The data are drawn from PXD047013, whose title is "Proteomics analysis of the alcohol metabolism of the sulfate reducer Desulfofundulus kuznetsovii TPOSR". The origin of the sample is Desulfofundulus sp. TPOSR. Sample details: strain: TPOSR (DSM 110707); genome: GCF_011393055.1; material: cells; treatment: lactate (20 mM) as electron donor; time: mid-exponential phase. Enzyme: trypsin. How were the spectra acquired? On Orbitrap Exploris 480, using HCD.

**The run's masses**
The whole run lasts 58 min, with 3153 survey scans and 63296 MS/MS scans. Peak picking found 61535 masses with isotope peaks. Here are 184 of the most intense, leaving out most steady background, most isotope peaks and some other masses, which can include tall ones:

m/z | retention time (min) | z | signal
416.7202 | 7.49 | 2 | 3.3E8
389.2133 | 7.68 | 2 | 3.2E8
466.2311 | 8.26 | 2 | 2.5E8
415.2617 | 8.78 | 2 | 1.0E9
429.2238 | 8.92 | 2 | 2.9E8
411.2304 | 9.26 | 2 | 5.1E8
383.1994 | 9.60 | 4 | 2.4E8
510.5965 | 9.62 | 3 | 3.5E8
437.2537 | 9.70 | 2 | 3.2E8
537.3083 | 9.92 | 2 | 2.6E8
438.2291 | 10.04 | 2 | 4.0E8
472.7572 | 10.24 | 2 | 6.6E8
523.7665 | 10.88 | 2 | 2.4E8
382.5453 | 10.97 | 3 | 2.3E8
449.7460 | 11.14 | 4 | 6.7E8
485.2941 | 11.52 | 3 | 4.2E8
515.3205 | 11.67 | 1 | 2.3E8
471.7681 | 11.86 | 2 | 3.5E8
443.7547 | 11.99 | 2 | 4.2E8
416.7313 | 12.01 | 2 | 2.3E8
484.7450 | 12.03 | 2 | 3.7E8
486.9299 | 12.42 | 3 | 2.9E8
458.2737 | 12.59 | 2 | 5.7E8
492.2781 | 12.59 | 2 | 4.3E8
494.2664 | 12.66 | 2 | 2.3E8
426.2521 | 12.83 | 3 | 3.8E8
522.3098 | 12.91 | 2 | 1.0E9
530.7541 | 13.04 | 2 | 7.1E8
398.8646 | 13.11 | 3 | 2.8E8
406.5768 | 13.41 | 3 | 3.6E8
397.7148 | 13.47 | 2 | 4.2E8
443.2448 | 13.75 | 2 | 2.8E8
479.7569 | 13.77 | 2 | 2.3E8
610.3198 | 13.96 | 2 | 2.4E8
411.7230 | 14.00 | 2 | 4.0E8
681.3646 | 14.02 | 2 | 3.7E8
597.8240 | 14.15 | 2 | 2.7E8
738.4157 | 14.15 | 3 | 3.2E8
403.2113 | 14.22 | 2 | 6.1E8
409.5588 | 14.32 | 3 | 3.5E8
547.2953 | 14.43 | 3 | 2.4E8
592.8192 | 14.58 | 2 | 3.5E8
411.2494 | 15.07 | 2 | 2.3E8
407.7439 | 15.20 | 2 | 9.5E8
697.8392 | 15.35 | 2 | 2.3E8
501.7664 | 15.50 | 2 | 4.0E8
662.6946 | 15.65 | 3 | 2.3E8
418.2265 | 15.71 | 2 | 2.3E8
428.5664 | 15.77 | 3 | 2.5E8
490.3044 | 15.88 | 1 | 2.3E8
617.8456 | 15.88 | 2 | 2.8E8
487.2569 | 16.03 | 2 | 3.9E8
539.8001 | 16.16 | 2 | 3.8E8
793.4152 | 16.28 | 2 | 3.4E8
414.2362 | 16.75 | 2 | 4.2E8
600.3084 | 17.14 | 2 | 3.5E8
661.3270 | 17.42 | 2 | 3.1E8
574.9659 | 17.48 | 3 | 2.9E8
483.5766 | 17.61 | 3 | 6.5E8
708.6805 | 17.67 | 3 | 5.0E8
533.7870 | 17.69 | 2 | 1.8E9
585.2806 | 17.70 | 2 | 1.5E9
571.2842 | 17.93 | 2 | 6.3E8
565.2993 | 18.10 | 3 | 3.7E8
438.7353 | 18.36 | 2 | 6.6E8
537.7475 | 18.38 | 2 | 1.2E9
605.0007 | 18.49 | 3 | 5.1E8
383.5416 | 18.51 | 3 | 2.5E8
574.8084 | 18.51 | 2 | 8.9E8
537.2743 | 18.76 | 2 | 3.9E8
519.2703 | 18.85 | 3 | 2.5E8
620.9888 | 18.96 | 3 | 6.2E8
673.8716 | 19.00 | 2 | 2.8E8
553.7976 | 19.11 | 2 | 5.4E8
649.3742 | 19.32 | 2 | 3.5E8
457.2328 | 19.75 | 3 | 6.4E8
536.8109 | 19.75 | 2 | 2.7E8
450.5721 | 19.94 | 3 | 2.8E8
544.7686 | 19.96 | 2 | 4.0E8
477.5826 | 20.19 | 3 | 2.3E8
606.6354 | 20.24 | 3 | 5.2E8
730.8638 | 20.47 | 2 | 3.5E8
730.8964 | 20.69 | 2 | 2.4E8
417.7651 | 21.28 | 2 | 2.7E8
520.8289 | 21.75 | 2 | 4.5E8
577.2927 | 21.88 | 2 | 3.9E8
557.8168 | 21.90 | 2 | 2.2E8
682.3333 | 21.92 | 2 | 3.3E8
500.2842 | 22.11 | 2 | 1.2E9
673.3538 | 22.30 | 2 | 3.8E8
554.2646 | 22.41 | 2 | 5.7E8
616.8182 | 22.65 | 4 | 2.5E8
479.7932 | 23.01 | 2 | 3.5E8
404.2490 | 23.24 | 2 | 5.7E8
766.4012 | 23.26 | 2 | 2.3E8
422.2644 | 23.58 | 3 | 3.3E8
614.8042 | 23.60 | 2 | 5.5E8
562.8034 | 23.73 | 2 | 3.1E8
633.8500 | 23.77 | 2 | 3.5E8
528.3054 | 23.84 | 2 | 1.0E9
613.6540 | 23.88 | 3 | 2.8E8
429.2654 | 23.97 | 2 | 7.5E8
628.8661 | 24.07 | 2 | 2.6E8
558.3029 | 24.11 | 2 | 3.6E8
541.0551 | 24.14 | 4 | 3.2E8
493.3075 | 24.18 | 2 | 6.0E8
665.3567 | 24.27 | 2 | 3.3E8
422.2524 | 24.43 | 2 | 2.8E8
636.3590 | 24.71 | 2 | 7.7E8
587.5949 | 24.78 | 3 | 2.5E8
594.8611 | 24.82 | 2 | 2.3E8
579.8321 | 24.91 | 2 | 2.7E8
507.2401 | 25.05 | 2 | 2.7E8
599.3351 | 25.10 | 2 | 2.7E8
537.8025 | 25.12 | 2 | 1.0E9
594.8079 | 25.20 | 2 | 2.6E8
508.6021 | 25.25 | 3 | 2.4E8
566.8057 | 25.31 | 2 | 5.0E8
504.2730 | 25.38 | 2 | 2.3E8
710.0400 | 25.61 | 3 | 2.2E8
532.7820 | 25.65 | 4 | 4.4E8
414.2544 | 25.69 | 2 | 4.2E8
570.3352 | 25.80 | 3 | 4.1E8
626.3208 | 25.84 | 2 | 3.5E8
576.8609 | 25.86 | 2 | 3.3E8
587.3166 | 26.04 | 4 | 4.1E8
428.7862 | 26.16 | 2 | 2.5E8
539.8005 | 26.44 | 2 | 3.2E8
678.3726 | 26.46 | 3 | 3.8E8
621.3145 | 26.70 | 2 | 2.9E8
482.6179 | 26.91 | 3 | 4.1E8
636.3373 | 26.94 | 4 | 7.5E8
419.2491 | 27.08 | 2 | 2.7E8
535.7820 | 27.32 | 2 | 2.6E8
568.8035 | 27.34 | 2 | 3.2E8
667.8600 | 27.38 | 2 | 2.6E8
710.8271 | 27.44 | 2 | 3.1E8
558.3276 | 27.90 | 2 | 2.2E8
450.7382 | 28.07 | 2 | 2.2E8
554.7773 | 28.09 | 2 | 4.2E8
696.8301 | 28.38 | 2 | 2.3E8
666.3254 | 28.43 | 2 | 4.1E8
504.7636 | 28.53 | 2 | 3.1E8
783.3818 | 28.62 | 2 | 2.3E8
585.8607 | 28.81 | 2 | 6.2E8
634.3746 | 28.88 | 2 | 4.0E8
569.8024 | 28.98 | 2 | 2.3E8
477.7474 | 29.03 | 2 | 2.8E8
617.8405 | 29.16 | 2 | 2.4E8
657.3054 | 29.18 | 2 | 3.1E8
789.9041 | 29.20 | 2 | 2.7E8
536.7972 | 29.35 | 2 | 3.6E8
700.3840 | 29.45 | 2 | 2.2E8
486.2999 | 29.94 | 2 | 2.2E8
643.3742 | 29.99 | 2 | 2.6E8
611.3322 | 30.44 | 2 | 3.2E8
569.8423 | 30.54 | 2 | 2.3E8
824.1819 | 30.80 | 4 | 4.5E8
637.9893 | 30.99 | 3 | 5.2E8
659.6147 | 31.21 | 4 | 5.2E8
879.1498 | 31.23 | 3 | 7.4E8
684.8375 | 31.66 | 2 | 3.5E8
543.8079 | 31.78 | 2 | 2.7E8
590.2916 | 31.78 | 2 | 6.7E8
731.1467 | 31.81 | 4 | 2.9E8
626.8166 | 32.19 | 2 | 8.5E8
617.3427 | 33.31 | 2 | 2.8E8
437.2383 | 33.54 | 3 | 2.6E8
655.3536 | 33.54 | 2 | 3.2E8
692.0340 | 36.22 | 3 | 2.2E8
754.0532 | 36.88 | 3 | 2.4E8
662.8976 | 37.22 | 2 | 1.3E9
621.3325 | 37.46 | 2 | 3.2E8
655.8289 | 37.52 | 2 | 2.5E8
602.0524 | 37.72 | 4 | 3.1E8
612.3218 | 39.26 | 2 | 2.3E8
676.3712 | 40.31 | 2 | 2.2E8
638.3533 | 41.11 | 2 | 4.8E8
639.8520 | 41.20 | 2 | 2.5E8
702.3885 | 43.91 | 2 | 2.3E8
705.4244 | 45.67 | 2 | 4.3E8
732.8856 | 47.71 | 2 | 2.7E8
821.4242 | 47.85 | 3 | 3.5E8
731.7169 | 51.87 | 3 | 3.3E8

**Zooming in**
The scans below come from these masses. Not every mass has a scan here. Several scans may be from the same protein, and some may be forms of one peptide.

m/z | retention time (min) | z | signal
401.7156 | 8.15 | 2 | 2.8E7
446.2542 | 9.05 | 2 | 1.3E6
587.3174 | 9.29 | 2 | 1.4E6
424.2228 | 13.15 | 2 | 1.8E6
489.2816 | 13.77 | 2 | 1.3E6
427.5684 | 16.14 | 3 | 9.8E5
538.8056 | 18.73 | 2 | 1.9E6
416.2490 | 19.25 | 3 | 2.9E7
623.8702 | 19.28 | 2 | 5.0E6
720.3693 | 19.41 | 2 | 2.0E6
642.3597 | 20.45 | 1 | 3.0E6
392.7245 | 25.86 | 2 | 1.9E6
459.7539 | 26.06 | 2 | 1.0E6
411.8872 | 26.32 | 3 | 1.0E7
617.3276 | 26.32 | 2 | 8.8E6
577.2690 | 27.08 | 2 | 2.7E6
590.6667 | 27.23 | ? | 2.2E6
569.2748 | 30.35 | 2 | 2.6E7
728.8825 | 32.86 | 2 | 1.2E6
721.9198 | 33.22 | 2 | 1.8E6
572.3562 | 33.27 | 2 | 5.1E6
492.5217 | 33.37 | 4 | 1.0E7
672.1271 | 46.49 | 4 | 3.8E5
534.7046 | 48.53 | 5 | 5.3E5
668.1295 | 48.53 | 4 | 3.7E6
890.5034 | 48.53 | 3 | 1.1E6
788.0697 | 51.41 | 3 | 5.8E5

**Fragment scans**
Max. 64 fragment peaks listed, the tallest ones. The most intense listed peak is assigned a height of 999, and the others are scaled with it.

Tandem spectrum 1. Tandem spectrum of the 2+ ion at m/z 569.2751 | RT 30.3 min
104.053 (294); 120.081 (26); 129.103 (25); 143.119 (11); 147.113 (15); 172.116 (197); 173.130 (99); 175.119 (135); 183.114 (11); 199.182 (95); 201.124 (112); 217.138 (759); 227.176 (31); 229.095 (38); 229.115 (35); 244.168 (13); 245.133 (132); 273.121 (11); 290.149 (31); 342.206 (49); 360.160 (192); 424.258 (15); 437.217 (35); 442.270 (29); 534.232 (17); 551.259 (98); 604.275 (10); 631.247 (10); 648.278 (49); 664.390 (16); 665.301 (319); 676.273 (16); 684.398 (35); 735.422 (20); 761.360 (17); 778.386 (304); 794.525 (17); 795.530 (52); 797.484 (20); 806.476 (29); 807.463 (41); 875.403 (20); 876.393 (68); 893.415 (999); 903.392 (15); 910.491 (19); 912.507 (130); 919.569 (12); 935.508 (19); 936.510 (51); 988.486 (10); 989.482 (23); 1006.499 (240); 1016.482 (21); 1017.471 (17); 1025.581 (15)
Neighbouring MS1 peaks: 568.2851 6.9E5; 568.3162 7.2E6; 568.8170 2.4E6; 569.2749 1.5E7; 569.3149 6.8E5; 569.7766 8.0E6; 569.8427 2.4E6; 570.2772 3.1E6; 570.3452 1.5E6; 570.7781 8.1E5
Assignment: MLDLNNFDR, confident, 99%
Matched peaks: M immonium 104.053; F immonium 120.081; y(1)+ 175.119; a(2)+ 217.138; internal NN 229.095; b(2)+ 245.133; y(2)-NH3+ 273.121; y(2)+ 290.149; b(3)+ 360.160; y(3)+ 437.217; y(4)-NH3+ 534.232; y(4)+ 551.259; y(5)-NH3+ 648.278; y(5)+ 665.301; y(6)-NH3+ 761.360; y(6)+ 778.386; y(7)-H2O+ 875.403; y(7)-NH3+ 876.393; y(7)+ 893.415; y(8)-H2O+ 988.486; y(8)+ 1006.499
Apparently also in the isolation window: LIDILEPTPK [z=2] - y(1)+ 147.113; b(2)+ 227.176; y(2)+ 244.168; b(3)+ 342.206; y(4)+ 442.270; y(6)+ 684.398; y(7)+ 797.484; y(8)+ 912.507

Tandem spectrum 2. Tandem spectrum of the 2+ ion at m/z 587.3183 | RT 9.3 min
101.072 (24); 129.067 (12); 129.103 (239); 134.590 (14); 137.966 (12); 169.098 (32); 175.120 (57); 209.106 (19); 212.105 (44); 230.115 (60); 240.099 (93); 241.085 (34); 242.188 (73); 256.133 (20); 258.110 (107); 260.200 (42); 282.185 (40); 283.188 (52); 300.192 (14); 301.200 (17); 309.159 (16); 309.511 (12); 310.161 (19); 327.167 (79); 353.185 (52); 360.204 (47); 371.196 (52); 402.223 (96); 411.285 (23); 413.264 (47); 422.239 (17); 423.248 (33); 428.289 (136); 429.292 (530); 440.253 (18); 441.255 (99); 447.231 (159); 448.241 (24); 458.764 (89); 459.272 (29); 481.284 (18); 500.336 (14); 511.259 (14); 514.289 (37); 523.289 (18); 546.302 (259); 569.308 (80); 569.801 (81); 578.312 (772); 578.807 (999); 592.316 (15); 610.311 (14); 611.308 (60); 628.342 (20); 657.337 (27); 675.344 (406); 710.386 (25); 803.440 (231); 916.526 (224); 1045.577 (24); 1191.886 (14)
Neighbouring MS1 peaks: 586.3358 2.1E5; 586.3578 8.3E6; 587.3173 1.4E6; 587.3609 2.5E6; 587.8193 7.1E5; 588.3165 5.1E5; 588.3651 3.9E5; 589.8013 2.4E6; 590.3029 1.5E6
Assignment: QELKEVSGQR, confident, 99%
Matched peaks: a(1)+ 101.072; y(1)+ 175.120; a(2)+ 230.115; b(2)-H2O+ 240.099; b(2)-NH3+ 241.085; internal LK 242.188; b(2)+ 258.110; b(3)-H2O+ 353.185; y(3)+ 360.204; b(3)+ 371.196; y(7)++ 402.223; y(4)+ 447.231; y(8)++ 458.764; b(4)-H2O+ 481.284; y(9)-H2O++ 514.289; y(9)++ 523.289; y(5)+ 546.302; precursor-H2O++ 578.312; precursor-NH3++ 578.807; b(5)-NH3+ 611.308; b(5)+ 628.342; y(6)-H2O+ 657.337; y(6)+ 675.344; b(6)-NH3+ 710.386; y(7)+ 803.440; y(8)+ 916.526; y(9)+ 1045.577

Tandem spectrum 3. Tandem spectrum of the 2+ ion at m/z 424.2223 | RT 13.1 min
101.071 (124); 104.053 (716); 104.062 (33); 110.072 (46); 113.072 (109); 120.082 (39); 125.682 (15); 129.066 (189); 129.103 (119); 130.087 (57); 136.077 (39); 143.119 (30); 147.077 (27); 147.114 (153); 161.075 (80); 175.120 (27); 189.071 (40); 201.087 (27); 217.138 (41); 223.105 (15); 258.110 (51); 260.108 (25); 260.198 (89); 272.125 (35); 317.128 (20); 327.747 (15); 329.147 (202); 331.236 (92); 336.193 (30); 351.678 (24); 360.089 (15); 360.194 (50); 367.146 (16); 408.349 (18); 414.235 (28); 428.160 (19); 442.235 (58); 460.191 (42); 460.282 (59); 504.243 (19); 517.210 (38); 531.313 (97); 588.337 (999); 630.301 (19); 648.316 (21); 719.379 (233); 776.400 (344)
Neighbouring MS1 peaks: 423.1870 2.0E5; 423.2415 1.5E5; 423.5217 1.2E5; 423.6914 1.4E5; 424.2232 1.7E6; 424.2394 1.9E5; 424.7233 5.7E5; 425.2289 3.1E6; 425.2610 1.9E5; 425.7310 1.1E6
Assignment: AGMGAEAIK, confident, 99%
Matched peaks: a(2)+ 101.071; M immonium 104.053; b(2)+ 129.066; y(1)-H2O+ 129.103; y(1)-NH3+ 130.087; y(1)+ 147.114; internal GM-CO 161.075; internal GM 189.071; internal AE 201.087; internal GAE 258.110; b(3)+ 260.108; y(2)+ 260.198; internal AEA 272.125; b(4)+ 317.128; internal GAEA 329.147; y(3)+ 331.236; y(7)-NH3++ 351.678; y(7)++ 360.194; y(4)+ 460.282; b(6)+ 517.210; y(5)+ 531.313; y(6)+ 588.337; y(7)+ 719.379; y(8)+ 776.400

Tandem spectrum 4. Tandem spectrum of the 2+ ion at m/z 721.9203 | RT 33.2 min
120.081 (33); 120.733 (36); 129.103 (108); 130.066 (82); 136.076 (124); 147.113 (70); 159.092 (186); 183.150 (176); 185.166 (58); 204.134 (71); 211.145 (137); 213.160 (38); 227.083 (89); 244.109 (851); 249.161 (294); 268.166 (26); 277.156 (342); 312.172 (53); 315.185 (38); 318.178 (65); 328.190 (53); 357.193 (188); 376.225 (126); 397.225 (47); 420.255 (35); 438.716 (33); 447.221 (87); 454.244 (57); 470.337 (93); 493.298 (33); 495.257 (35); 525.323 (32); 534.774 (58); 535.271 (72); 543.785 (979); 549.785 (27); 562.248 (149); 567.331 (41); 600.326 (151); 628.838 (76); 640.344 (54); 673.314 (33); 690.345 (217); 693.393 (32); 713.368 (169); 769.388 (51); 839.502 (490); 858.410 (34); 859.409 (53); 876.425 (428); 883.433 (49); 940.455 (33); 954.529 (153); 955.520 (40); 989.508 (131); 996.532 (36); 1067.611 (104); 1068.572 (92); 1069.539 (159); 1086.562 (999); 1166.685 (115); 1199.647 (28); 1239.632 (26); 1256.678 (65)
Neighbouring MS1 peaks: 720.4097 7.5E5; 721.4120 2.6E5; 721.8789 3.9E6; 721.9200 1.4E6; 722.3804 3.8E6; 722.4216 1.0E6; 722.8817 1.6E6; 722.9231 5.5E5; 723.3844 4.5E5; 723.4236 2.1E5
Assignment: YIVIDPGNTPLIK, confident, 99%
Matched peaks: y(1)-H2O+ 129.103; Y immonium 136.076; y(1)+ 147.113; a(2)+ 249.161; b(2)+ 277.156; internal VID 328.190; b(3)+ 376.225; y(8)++ 420.255; y(4)+ 470.337; y(8)+ 839.502; y(9)+ 954.529; y(10)+ 1067.611; y(11)+ 1166.685

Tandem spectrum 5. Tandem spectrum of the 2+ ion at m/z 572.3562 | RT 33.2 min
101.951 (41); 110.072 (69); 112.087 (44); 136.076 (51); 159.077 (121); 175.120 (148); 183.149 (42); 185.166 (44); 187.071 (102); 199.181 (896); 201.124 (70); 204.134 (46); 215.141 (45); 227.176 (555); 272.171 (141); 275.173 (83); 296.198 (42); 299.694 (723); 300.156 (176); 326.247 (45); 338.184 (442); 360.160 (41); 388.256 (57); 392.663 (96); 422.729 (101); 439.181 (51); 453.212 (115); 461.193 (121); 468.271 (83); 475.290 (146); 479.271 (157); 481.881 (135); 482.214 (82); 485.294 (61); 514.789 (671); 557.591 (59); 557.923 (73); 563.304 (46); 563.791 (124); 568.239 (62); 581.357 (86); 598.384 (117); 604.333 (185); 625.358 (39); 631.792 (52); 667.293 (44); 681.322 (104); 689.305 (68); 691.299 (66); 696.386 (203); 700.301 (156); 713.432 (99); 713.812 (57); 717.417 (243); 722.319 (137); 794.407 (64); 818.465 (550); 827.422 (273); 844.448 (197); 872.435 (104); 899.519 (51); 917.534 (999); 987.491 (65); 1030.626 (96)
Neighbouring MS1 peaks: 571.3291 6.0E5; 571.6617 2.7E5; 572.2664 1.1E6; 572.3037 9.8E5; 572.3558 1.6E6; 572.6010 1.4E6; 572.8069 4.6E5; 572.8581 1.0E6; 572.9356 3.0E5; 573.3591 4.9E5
Assignment: none found

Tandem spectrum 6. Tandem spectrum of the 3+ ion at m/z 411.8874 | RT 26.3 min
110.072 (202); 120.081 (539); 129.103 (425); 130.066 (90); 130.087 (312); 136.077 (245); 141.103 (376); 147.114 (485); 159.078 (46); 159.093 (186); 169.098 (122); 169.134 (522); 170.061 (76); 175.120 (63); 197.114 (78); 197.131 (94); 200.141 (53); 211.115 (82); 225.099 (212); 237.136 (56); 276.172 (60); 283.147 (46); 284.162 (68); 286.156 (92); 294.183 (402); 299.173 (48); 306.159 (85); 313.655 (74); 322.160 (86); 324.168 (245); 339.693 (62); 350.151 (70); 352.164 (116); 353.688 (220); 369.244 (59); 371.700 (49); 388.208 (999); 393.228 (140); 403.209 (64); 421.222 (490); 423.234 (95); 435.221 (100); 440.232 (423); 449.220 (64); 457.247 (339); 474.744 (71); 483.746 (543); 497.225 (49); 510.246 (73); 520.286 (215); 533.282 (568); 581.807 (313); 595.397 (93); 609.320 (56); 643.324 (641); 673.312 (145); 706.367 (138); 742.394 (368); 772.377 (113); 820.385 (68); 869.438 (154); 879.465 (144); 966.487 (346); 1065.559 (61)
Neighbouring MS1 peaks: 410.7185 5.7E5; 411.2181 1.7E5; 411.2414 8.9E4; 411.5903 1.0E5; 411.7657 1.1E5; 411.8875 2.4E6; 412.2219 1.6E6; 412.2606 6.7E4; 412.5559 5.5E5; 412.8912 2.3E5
Assignment: APVSHVWYFK, confident, 99%
Matched peaks: H immonium 110.072; F immonium 120.081; y(1)-H2O+ 129.103; y(1)-NH3+ 130.087; Y immonium 136.077; a(2)+ 141.103; y(1)+ 147.114; W immonium 159.093; b(2)+ 169.098; internal PV-CO 169.134; internal PV 197.131; internal SH 225.099; internal HV 237.136; y(2)-H2O+ 276.172; internal PVS 284.162; internal VW 286.156; y(2)+ 294.183; internal VSH-H2O 306.159; y(4)-NH3++ 313.655; internal VSH 324.168; internal WY 350.151; y(5)++ 371.700; y(9)+++ 388.208; internal PVSH 421.222; y(6)++ 440.232; internal VWY 449.220; y(3)+ 457.247; y(7)-H2O++ 474.744; y(7)++ 483.746; internal SHVW 510.246; internal PVSHV 520.286; y(8)++ 533.282; y(9)++ 581.807; y(4)+ 643.324; internal PVSHVW 706.367; y(5)+ 742.394; y(6)+ 879.465; y(7)+ 966.487; y(8)+ 1065.559

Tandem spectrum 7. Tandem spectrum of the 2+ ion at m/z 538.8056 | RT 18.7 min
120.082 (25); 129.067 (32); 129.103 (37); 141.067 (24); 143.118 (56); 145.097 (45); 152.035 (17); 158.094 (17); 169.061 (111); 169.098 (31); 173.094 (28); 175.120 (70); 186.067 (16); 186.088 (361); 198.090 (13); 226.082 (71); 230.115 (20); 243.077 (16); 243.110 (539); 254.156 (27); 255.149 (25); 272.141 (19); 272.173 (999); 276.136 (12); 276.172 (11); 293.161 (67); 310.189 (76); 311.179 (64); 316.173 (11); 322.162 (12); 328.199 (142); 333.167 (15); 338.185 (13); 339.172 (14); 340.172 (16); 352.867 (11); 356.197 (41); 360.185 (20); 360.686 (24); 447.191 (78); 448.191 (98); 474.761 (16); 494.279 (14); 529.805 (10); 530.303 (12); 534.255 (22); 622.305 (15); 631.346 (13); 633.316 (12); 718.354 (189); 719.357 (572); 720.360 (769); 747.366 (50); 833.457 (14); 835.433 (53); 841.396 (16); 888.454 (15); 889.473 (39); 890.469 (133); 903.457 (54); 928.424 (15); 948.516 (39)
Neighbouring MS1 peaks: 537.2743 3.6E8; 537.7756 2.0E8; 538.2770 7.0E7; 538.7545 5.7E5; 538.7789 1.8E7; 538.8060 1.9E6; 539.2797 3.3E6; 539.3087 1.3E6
Assignment: KLGFHFATR, probable, 90%
Matched peaks: F immonium 120.082; y(1)-NH3+ 158.094; y(1)+ 175.120; y(2)+ 276.172; y(5)++ 316.173; y(8)++ 474.761; y(4)+ 494.279; precursor-H2O++ 529.805; precursor-NH3++ 530.303; y(5)+ 631.346; y(7)+ 835.433; y(8)+ 948.516

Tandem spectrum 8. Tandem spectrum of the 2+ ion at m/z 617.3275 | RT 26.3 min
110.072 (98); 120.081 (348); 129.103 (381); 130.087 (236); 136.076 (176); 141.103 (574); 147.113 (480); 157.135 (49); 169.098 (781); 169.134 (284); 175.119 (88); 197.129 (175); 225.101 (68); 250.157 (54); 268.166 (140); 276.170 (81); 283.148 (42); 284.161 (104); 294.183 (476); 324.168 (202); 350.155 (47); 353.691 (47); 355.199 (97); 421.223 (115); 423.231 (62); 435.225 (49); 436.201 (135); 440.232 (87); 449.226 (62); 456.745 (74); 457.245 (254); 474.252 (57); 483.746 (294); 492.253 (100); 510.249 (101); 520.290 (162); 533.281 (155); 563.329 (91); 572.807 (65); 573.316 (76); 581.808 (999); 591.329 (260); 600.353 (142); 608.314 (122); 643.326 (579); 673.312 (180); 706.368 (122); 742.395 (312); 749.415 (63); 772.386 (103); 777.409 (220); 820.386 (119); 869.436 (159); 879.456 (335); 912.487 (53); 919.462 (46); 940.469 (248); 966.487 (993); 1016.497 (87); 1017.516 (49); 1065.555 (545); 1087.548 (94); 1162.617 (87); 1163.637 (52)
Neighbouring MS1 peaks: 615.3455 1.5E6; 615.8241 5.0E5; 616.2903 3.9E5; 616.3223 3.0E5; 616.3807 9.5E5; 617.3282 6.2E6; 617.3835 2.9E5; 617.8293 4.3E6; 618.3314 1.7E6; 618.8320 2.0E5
Same neutral mass as scan 6, in a different charge state and at about the same time. Recurring here: scan 6's y(5)+, y(6)+, y(6)++, y(7)+, y(7)++, y(8)+, y(8)++ and y(9)++.
Assignment: APVSHVWYFK, confident, 99%
Matched peaks: H immonium 110.072; F immonium 120.081; y(1)-H2O+ 129.103; y(1)-NH3+ 130.087; Y immonium 136.076; a(2)+ 141.103; y(1)+ 147.113; b(2)+ 169.098; internal PV-CO 169.134; internal PV 197.129; internal SH 225.101; b(3)-H2O+ 250.157; b(3)+ 268.166; y(2)-H2O+ 276.170; internal PVS 284.161; y(2)+ 294.183; internal VSH 324.168; b(4)+ 355.199; internal PVSH 421.223; y(6)++ 440.232; y(3)+ 457.245; b(5)-H2O+ 474.252; y(7)++ 483.746; internal SHVW 510.249; internal PVSHV 520.290; y(8)++ 533.281; a(6)+ 563.329; y(9)-H2O++ 572.807; b(6)-H2O+ 573.316; y(9)++ 581.808; b(6)+ 591.329; y(4)+ 643.326; internal PVSHVW 706.368; y(5)+ 742.395; a(7)+ 749.415; b(7)+ 777.409; y(6)+ 879.456; b(8)+ 940.469; y(7)+ 966.487; y(8)+ 1065.555; b(9)+ 1087.548; y(9)+ 1162.617

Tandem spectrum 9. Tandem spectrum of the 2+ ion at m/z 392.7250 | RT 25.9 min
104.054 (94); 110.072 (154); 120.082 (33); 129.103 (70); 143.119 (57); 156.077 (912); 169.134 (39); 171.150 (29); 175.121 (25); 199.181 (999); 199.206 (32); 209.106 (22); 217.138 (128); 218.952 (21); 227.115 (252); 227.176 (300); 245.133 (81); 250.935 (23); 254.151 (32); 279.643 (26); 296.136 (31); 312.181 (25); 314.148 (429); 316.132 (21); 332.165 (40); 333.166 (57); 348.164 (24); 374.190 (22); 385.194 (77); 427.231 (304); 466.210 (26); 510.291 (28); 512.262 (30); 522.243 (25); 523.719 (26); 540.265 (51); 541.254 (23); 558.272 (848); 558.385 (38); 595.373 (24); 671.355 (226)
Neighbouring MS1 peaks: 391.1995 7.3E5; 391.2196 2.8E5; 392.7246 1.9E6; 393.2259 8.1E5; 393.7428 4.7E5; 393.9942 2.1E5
Assignment: LLMLSAH, confident, 99%
Matched peaks: M immonium 104.054; H immonium 110.072; y(1)+ 156.077; a(2)+ 199.181; y(2)-H2O+ 209.106; internal LM-CO 217.138; y(2)+ 227.115; b(2)+ 227.176; internal LM 245.133; y(5)++ 279.643; y(3)-H2O+ 296.136; y(3)+ 314.148; internal MLS 332.165; y(4)+ 427.231; y(5)-H2O+ 540.265; y(5)+ 558.272; y(6)+ 671.355

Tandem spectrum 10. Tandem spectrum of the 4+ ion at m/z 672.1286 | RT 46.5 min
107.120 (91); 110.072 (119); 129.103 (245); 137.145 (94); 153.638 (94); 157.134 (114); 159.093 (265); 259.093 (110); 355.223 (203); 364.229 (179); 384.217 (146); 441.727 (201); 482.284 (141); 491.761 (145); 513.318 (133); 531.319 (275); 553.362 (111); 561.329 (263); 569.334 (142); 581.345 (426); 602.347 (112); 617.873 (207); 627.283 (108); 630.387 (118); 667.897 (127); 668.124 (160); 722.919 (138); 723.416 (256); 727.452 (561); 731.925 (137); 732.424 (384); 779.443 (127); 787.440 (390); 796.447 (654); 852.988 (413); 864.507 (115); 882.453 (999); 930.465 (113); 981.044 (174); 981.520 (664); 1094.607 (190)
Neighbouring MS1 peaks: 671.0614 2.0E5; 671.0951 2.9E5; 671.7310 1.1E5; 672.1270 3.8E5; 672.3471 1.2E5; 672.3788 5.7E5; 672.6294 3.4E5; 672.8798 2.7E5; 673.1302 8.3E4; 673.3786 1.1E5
Assignment: unassigned

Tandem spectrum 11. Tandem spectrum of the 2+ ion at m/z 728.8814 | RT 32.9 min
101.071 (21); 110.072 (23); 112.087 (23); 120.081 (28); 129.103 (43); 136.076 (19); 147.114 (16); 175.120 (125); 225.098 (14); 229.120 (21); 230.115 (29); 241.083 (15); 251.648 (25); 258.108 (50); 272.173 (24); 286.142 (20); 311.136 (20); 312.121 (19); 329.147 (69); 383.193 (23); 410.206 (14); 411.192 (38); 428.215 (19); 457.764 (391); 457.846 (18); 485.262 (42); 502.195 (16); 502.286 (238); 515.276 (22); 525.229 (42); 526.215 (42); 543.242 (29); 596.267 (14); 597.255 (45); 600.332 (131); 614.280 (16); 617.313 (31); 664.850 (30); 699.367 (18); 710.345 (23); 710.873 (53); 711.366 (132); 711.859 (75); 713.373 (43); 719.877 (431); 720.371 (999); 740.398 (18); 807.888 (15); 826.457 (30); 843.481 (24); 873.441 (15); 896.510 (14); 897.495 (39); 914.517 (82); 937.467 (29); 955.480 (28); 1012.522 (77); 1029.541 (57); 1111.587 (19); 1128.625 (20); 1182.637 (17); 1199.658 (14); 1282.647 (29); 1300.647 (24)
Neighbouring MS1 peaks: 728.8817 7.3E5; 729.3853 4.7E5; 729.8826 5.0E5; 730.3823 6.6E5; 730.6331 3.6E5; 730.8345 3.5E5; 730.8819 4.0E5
Assignment: QEAVDALIDNGRR, confident, 99%
Matched peaks: a(1)+ 101.071; R-NH3 immonium 112.087; y(1)+ 175.120; internal ID 229.120; a(2)+ 230.115; b(2)-NH3+ 241.083; b(2)+ 258.108; internal AVD 286.142; b(3)-H2O+ 311.136; b(3)-NH3+ 312.121; b(3)+ 329.147; b(4)-H2O+ 410.206; b(4)-NH3+ 411.192; b(4)+ 428.215; y(8)++ 457.764; y(4)-NH3+ 485.262; y(4)+ 502.286; y(9)++ 515.276; b(5)-H2O+ 525.229; b(5)-NH3+ 526.215; b(5)+ 543.242; b(6)-H2O+ 596.267; b(6)-NH3+ 597.255; y(11)++ 600.332; b(6)+ 614.280; y(5)+ 617.313; y(12)++ 664.850; b(7)-NH3+ 710.345; y(6)-NH3+ 713.373; precursor-H2O++ 719.877; precursor-NH3++ 720.371; y(7)-NH3+ 826.457; y(7)+ 843.481; y(8)-H2O+ 896.510; y(8)-NH3+ 897.495; y(8)+ 914.517; b(9)-H2O+ 937.467; b(9)+ 955.480; y(9)-NH3+ 1012.522; y(9)+ 1029.541; y(10)-NH3+ 1111.587; y(10)+ 1128.625; y(11)-NH3+ 1182.637; y(11)+ 1199.658; b(12)+ 1282.647

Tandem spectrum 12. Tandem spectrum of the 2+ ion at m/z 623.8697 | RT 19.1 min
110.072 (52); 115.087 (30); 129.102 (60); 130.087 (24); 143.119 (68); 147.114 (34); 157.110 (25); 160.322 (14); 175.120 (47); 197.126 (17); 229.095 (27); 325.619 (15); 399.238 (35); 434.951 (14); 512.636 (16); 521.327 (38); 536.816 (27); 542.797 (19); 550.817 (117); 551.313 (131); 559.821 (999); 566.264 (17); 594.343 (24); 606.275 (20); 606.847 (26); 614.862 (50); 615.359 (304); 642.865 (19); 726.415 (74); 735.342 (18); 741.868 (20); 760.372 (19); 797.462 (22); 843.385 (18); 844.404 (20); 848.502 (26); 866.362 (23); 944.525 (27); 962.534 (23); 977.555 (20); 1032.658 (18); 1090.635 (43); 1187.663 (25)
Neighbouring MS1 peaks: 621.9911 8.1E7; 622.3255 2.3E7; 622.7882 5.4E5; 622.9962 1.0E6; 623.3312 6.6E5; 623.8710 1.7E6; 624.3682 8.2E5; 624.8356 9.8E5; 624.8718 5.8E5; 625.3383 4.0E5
Assignment: RLEVVEAFRK, confident, 99%
Matched peaks: y(1)-H2O+ 129.102; y(1)-NH3+ 130.087; y(1)+ 147.114; b(3)+ 399.238; y(4)+ 521.327; y(9)-H2O++ 536.816; b(9)++ 550.817; b(9)++ M+1 551.313; precursor-H2O++ 614.862; precursor-NH3++ 615.359; b(6)+ 726.415; b(7)+ 797.462; y(7)+ 848.502; b(8)+ 944.525; y(8)+ 977.555; y(9)+ 1090.635

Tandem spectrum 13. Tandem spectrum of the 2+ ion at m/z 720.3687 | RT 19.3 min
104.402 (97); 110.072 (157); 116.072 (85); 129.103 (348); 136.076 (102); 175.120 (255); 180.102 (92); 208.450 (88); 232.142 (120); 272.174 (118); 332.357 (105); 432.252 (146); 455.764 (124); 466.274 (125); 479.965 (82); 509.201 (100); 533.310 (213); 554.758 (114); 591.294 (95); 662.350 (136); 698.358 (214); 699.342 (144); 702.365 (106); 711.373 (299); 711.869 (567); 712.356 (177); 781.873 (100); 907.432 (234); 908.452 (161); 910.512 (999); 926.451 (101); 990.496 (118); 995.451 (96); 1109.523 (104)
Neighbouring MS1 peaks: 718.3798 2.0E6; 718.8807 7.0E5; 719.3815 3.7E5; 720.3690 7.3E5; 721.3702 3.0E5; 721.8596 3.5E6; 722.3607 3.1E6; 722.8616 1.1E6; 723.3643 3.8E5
Assignment: (pyro)-QPNGERLETTVGR, probable, 95%
Matched peaks: y(1)+ 175.120; y(2)+ 232.142; y(8)++ 466.274; b(5)+ 509.201; y(5)+ 533.310; y(6)+ 662.350; precursor-H2O++ 711.373; b(8)+ 907.432; b(10)+ 1109.523

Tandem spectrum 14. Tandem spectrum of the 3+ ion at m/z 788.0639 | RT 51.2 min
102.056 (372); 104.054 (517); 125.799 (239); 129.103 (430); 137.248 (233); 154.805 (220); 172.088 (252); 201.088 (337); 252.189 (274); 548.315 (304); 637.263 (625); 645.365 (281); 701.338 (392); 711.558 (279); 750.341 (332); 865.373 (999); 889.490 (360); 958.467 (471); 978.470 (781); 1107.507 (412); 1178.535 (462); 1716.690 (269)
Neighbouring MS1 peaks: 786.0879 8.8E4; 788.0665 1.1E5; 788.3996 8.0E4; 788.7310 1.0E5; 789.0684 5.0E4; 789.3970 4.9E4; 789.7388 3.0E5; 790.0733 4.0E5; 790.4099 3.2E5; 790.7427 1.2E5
Assignment: AGMGAEAIKELLAEIDLDEMSR, probable, 90%
Matched peaks: E immonium 102.056; M immonium 104.054; internal AE 201.088; y(5)+ 637.263; b(8)+ 701.338; y(6)+ 750.341; y(7)+ 865.373; b(10)+ 958.467; y(8)+ 978.470; y(9)+ 1107.507; y(10)+ 1178.535

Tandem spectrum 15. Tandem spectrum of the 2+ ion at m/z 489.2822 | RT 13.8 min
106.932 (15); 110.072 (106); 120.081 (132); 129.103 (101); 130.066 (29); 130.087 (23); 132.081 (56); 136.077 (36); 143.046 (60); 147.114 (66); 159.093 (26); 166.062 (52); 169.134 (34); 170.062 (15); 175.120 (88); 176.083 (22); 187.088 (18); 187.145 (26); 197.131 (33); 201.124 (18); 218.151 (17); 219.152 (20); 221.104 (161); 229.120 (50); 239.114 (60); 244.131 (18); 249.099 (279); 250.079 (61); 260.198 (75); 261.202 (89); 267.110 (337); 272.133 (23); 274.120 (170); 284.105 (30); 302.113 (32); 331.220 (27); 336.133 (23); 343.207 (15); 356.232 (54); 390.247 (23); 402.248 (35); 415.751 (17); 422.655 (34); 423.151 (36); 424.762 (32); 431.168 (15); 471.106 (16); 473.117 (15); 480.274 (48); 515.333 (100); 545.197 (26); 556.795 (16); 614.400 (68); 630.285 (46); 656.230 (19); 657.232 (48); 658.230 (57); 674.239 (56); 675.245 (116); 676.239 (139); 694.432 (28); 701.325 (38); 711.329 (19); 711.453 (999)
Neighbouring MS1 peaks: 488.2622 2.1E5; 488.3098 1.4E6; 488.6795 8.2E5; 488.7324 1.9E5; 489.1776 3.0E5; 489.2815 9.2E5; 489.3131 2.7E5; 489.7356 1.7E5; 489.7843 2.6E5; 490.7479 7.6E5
Assignment: EHPVLLNR, probable, 95%
Matched peaks: H immonium 110.072; internal PV-CO 169.134; y(1)+ 175.120; internal PV 197.131; a(2)+ 239.114; b(2)-H2O+ 249.099; b(2)+ 267.110; y(2)-NH3+ 272.133; y(6)++ 356.232; y(3)+ 402.248; y(7)++ 424.762; precursor-H2O++ 480.274; y(4)+ 515.333; y(5)+ 614.400; y(6)-NH3+ 694.432; y(6)+ 711.453

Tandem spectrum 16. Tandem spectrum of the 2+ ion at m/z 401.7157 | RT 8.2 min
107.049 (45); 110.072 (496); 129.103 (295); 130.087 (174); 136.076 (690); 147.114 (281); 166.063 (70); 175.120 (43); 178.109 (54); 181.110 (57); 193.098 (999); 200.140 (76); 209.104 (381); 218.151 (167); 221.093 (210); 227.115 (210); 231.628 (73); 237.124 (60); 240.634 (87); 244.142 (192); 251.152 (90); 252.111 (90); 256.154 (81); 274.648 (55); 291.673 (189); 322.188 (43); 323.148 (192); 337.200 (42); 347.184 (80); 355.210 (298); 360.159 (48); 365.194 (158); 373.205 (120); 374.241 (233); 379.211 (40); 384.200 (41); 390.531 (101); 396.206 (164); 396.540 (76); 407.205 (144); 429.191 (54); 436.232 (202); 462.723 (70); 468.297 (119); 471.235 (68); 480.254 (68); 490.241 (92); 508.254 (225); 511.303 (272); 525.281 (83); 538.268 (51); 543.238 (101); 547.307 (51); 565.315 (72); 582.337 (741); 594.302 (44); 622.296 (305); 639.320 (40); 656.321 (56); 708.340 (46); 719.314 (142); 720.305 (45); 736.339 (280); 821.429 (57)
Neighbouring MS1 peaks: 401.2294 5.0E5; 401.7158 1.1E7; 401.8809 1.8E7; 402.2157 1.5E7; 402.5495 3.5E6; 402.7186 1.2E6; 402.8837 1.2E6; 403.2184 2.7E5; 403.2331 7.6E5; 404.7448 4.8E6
Assignment: GYAHNIK, confident, 99%
Matched peaks: H immonium 110.072; y(1)-H2O+ 129.103; y(1)-NH3+ 130.087; Y immonium 136.076; y(1)+ 147.114; internal AH-CO 181.110; a(2)+ 193.098; internal AH 209.104; b(2)+ 221.093; internal HN 252.111; y(4)++ 256.154; y(5)++ 291.673; internal AHN 323.148; internal HNI 365.194; y(6)++ 373.205; y(3)+ 374.241; b(4)+ 429.191; internal AHNI 436.232; y(4)+ 511.303; b(5)+ 543.238; y(5)-NH3+ 565.315; y(5)+ 582.337; b(6)+ 656.321
Apparently also in the isolation window: SRYTNNLHAK [z=3] - y(2)+ 218.151; b(2)+ 244.142; y(3)+ 355.210; b(3)+ 407.205; y(4)+ 468.297; b(4)+ 508.254; b(5)+ 622.296; b(6)+ 736.339

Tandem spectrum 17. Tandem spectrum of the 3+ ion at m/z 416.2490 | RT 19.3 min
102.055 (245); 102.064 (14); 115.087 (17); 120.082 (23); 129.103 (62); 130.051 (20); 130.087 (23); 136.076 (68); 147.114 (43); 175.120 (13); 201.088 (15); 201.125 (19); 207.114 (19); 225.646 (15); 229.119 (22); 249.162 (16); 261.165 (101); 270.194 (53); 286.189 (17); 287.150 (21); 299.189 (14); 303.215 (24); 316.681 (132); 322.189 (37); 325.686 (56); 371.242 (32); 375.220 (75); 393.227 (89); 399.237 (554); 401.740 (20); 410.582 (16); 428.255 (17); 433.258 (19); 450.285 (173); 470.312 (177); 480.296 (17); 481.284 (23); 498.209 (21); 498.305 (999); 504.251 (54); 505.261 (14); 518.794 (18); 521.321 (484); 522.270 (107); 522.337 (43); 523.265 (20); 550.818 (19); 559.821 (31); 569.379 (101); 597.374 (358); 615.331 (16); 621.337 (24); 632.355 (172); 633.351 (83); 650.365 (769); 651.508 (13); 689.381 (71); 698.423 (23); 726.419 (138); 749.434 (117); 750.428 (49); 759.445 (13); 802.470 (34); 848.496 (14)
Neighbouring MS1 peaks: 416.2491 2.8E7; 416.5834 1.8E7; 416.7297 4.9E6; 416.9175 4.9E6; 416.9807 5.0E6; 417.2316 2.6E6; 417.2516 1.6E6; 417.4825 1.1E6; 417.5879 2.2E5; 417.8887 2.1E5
The same neutral mass as scan 12, at another charge and at about the same time. The peaks in common include that scan's b(3)+, b(6)+, b(9)++, y(1)+, y(4)+ and y(7)+.
Assignment: RLEVVEAFRK, confident, 99%
Matched peaks: E immonium 102.055; F immonium 120.082; y(1)-H2O+ 129.103; y(1)-NH3+ 130.087; y(1)+ 147.114; internal EA 201.088; internal EV-CO 201.125; y(3)++ 225.646; internal EV 229.119; y(4)++ 261.165; b(2)+ 270.194; y(2)-NH3+ 286.189; b(5)++ 299.189; y(2)+ 303.215; y(5)-H2O++ 316.681; y(5)++ 325.686; a(3)+ 371.242; y(6)++ 375.220; b(3)+ 399.237; y(3)-NH3+ 433.258; y(3)+ 450.285; a(4)+ 470.312; b(4)-H2O+ 480.296; b(4)-NH3+ 481.284; b(4)+ 498.305; y(4)+ 521.321; b(9)++ 550.818; a(5)+ 569.379; b(5)+ 597.374; y(5)-H2O+ 632.355; y(5)+ 650.365; a(6)+ 698.423; b(6)+ 726.419; y(6)+ 749.434; y(7)+ 848.496

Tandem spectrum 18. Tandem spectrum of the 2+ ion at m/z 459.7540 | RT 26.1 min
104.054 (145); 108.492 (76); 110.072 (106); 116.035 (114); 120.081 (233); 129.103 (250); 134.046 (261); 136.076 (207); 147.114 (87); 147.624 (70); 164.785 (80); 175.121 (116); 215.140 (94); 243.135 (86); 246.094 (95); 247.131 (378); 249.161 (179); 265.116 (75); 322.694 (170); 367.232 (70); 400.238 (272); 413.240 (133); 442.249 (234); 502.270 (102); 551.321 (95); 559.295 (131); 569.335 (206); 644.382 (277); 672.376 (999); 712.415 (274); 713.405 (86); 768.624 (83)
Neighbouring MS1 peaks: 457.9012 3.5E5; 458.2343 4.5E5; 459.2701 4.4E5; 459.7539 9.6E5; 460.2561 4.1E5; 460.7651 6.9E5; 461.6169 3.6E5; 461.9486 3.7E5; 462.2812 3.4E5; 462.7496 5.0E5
Assignment: MKELGIID, probable, 95%
Matched peaks: M immonium 104.054; y(1)-H2O+ 116.035; y(1)+ 134.046; y(2)+ 247.131; internal ELGI 413.240; b(4)+ 502.270; b(5)+ 559.295; a(6)+ 644.382; b(6)+ 672.376

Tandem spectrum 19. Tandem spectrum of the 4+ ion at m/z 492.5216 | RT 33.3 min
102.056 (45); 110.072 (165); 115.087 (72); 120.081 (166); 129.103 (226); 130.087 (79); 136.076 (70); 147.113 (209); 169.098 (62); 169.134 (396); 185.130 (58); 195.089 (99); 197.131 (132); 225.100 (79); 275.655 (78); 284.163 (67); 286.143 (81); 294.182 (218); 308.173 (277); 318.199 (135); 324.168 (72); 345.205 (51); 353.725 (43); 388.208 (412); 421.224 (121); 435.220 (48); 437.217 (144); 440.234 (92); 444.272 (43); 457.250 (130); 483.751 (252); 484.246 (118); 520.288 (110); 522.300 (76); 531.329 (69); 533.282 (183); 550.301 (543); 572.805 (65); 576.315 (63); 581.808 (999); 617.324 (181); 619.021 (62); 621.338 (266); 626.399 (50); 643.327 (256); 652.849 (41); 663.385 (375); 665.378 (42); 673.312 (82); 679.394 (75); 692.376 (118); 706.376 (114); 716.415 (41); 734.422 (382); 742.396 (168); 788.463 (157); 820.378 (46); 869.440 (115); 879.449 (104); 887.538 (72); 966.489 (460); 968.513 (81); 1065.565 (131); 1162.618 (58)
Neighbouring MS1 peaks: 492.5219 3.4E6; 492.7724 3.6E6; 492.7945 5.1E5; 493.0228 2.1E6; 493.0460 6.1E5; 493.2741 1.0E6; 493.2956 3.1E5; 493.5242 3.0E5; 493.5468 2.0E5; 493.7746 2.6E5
Relative to scan 8, this peptide measures about 733.42 Da heavier. Shared peaks include scan 8's y(6)+, y(6)++, y(7)+, y(7)++, y(8)+, y(8)++, y(9)+ and y(9)++.
Assignment: LGHIELAAPVSHVWYFK, confident, 99%
Matched peaks: E immonium 102.056; H immonium 110.072; F immonium 120.081; y(1)-H2O+ 129.103; y(1)-NH3+ 130.087; Y immonium 136.076; y(1)+ 147.113; internal AP 169.098; internal PV-CO 169.134; internal LA 185.130; internal GH 195.089; internal PV 197.131; internal SH 225.100; b(5)++ 275.655; internal PVS 284.163; y(2)+ 294.182; b(3)+ 308.173; internal VSH 324.168; y(9)+++ 388.208; internal PVSH 421.224; internal GHIE 437.217; y(6)++ 440.234; y(3)+ 457.250; y(7)++ 483.751; internal PVSHV 520.288; y(8)++ 533.282; b(5)+ 550.301; y(9)-H2O++ 572.805; y(9)++ 581.808; y(10)++ 617.324; y(4)+ 643.327; y(11)++ 652.849; b(6)+ 663.385; b(7)-H2O+ 716.415; b(7)+ 734.422; y(5)+ 742.396; y(6)+ 879.449; y(7)+ 966.489; y(8)+ 1065.565; y(9)+ 1162.618

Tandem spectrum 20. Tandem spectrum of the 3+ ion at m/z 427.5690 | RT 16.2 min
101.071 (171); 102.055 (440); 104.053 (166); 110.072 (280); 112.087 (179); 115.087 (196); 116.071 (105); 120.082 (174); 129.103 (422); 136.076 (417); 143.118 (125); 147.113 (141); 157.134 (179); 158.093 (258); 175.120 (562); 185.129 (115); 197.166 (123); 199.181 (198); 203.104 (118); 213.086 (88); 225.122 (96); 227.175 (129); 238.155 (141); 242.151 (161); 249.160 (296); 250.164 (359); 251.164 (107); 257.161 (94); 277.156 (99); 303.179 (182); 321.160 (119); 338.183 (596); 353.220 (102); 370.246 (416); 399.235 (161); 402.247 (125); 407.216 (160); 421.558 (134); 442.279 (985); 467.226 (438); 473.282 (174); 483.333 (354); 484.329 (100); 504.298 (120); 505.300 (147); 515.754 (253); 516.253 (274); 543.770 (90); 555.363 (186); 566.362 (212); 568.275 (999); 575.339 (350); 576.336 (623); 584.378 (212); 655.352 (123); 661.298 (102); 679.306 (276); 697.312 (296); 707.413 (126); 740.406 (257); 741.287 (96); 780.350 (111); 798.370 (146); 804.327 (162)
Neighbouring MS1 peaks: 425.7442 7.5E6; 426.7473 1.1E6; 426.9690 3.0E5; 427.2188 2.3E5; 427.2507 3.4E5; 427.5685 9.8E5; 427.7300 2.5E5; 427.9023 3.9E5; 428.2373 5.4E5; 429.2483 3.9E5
Assignment: KQLLTETEYR, confident, 99%
Matched peaks: Q immonium 101.071; E immonium 102.055; R-NH3 immonium 112.087; Y immonium 136.076; y(1)-NH3+ 158.093; y(1)+ 175.120; b(2)+ 257.161; y(2)-NH3+ 321.160; y(2)+ 338.183; b(3)-NH3+ 353.220; b(3)+ 370.246; y(3)+ 467.226; b(4)+ 483.333; b(5)-H2O+ 566.362; y(4)+ 568.275; b(5)+ 584.378; y(5)-H2O+ 679.306; y(5)+ 697.312; y(6)-H2O+ 780.350; y(6)+ 798.370

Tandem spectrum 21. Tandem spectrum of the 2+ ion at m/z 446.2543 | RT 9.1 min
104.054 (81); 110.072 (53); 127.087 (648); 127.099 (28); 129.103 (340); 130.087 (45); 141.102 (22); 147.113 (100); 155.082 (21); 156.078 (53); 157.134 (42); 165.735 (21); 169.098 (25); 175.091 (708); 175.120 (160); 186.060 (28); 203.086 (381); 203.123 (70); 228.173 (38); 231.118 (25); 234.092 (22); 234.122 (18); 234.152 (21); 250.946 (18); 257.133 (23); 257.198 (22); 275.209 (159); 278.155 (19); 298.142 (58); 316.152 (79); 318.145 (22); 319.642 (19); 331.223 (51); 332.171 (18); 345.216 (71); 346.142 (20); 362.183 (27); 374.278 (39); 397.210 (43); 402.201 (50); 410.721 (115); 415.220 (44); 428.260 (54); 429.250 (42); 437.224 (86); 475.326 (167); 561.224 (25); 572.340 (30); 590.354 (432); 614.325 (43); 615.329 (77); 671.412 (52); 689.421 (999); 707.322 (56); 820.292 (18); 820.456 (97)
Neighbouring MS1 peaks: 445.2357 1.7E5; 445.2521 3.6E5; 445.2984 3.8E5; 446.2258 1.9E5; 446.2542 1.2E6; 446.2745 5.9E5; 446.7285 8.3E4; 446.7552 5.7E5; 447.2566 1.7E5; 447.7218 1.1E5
Assignment: AMVDTVKK, confident, 99%
Matched peaks: M immonium 104.054; y(1)-H2O+ 129.103; y(1)-NH3+ 130.087; y(1)+ 147.113; a(2)+ 175.091; b(2)+ 203.086; internal MV-CO 203.123; internal VK 228.173; internal MV 231.118; y(2)-H2O+ 257.198; y(2)+ 275.209; internal VDT-H2O 298.142; internal VDT 316.152; y(6)++ 345.216; internal MVD 346.142; y(3)+ 374.278; internal VDTV 415.220; y(4)+ 475.326; y(5)-H2O+ 572.340; y(5)+ 590.354; y(6)-H2O+ 671.412; y(6)+ 689.421; y(7)+ 820.456

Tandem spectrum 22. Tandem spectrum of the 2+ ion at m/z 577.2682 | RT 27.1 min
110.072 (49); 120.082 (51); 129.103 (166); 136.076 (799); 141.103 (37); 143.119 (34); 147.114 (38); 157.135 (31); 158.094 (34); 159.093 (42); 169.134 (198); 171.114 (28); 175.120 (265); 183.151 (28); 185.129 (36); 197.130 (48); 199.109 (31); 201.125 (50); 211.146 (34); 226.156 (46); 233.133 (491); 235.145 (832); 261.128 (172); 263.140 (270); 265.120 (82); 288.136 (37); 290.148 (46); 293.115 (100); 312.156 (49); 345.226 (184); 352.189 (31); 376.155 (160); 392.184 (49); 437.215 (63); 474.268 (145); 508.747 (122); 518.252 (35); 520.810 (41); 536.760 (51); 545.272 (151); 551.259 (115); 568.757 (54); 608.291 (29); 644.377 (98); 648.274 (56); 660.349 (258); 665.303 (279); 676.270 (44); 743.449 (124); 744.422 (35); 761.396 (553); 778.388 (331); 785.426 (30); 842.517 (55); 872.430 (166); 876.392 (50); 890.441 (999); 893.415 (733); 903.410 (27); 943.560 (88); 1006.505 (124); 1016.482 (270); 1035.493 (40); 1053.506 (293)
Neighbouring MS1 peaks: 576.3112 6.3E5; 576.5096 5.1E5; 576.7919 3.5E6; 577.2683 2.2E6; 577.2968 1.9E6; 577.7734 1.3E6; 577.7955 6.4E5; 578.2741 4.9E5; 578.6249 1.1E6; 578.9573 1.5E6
Against scan 1, this peptide measures about 15.99 Da heavier. Recurring here: that scan's y(1)+, y(2)+, y(3)+, y(4)+, y(5)+, y(6)+, y(7)+ and y(8)+. Shifted by that mass: scan 1's b(3)+ to 376.155.
Assignment: M(ox)LDLNNFDR, probable, 90%
Matched peaks: F immonium 120.082; y(1)-NH3+ 158.094; y(1)+ 175.120; b(2)-CH4SO+ 197.130; a(2)+ 233.133; b(2)+ 261.128; y(2)+ 290.148; b(3)-CH4SO+ 312.156; b(3)+ 376.155; y(3)+ 437.215; precursor-CH4SO++ 545.272; y(4)+ 551.259; precursor-NH3++ 568.757; y(5)-NH3+ 648.274; y(5)+ 665.303; y(6)+ 778.388; y(7)-NH3+ 876.392; y(7)+ 893.415; y(8)+ 1006.505

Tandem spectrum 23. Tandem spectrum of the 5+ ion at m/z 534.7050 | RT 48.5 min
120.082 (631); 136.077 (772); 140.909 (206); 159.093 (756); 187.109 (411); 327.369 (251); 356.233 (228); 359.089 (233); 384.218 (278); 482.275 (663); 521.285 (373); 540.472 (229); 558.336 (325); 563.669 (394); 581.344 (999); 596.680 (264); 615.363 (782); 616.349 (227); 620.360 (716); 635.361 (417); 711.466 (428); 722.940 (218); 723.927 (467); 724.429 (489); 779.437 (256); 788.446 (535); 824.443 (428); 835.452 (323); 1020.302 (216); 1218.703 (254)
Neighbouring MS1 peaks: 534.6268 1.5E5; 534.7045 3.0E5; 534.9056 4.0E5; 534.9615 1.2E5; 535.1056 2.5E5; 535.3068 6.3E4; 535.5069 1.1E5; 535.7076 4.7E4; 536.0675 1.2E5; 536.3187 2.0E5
Assignment: VRPEVWDVLEEVIKEHPVLLNR, probable, 90%
Matched peaks: b(2)-NH3++ 120.082; W immonium 159.093; y(6)++ 356.233; b(6)++ 384.218; b(4)+ 482.275; y(14)+++ 563.669; b(5)+ 581.344; y(15)+++ 596.680; y(6)+ 711.466; y(12)++ 723.927; y(12)++ M+1 724.429; y(13)-H2O++ 779.437; y(13)++ 788.446
Apparently also in the isolation window: HGGIVGVFGYGGGVIGR [z=3] - b(6)+ 521.285; y(6)+ 558.336; y(7)+ 615.363; b(9)+ 824.443; y(9)+ 835.452

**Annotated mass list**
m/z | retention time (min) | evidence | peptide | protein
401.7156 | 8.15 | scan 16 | GYAHNIK | rpoC
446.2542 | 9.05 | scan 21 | AMVDTVKK | [methyl-Co(III) methanol-specific corrinoid protein]:coenzyme M methyltransferase (A0A1M6HX35)
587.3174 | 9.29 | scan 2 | QELKEVSGQR | rpoC
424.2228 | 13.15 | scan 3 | AGMGAEAIK | rpoC
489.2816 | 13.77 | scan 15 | EHPVLLNR | rpoC
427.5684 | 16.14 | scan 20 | KQLLTETEYR | rpoC
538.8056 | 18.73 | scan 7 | KLGFHFATR | rpoC
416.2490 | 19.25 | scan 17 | RLEVVEAFRK | rpoC
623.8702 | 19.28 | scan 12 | RLEVVEAFRK | rpoC
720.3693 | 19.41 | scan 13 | (pyro)-QPNGERLETTVGR | rpoC
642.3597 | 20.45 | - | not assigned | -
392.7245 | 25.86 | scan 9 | LLMLSAH | rpoC
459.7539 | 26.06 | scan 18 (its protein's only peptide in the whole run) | MKELGIID | Stage 0 sporulation protein A homolog (A0A1M6APD8) (rests on one peptide)
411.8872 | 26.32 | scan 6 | APVSHVWYFK | rpoC
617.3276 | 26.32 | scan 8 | APVSHVWYFK | rpoC
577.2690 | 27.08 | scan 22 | M(ox)LDLNNFDR | rpoC
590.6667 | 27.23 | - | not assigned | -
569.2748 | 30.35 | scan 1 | MLDLNNFDR | rpoC
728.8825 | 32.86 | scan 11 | QEAVDALIDNGRR | rpoC
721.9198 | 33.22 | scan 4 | YIVIDPGNTPLIK | rpoC
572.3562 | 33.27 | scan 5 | not assigned | -
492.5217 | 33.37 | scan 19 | LGHIELAAPVSHVWYFK | rpoC
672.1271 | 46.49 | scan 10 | not assigned | -
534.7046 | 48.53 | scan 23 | VRPEVWDVLEEVIKEHPVLLNR | rpoC
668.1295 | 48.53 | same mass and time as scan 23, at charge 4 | VRPEVWDVLEEVIKEHPVLLNR | rpoC
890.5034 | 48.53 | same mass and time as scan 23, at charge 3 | VRPEVWDVLEEVIKEHPVLLNR | rpoC
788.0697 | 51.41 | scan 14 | AGMGAEAIKELLAEIDLDEMSR | rpoC

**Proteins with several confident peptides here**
- Scans 1, 2, 3, 4, 6, 7, 8, 9, 11, 12, 13, 14, 15, 16, 17, 19, 20, 22 and 23: 16 peptides of DNA-directed RNA polymerase subunit beta' (rpoC, A0A1M6LZ86, Desulfofundulus thermosubterraneus). These scans cover residues 1-9, 92-108, 134-156, 168-189, 193-202, 209-218, 289-301, 378-384, 393-414, 471-477, 541-553 and 601-609 of its 1169 residues.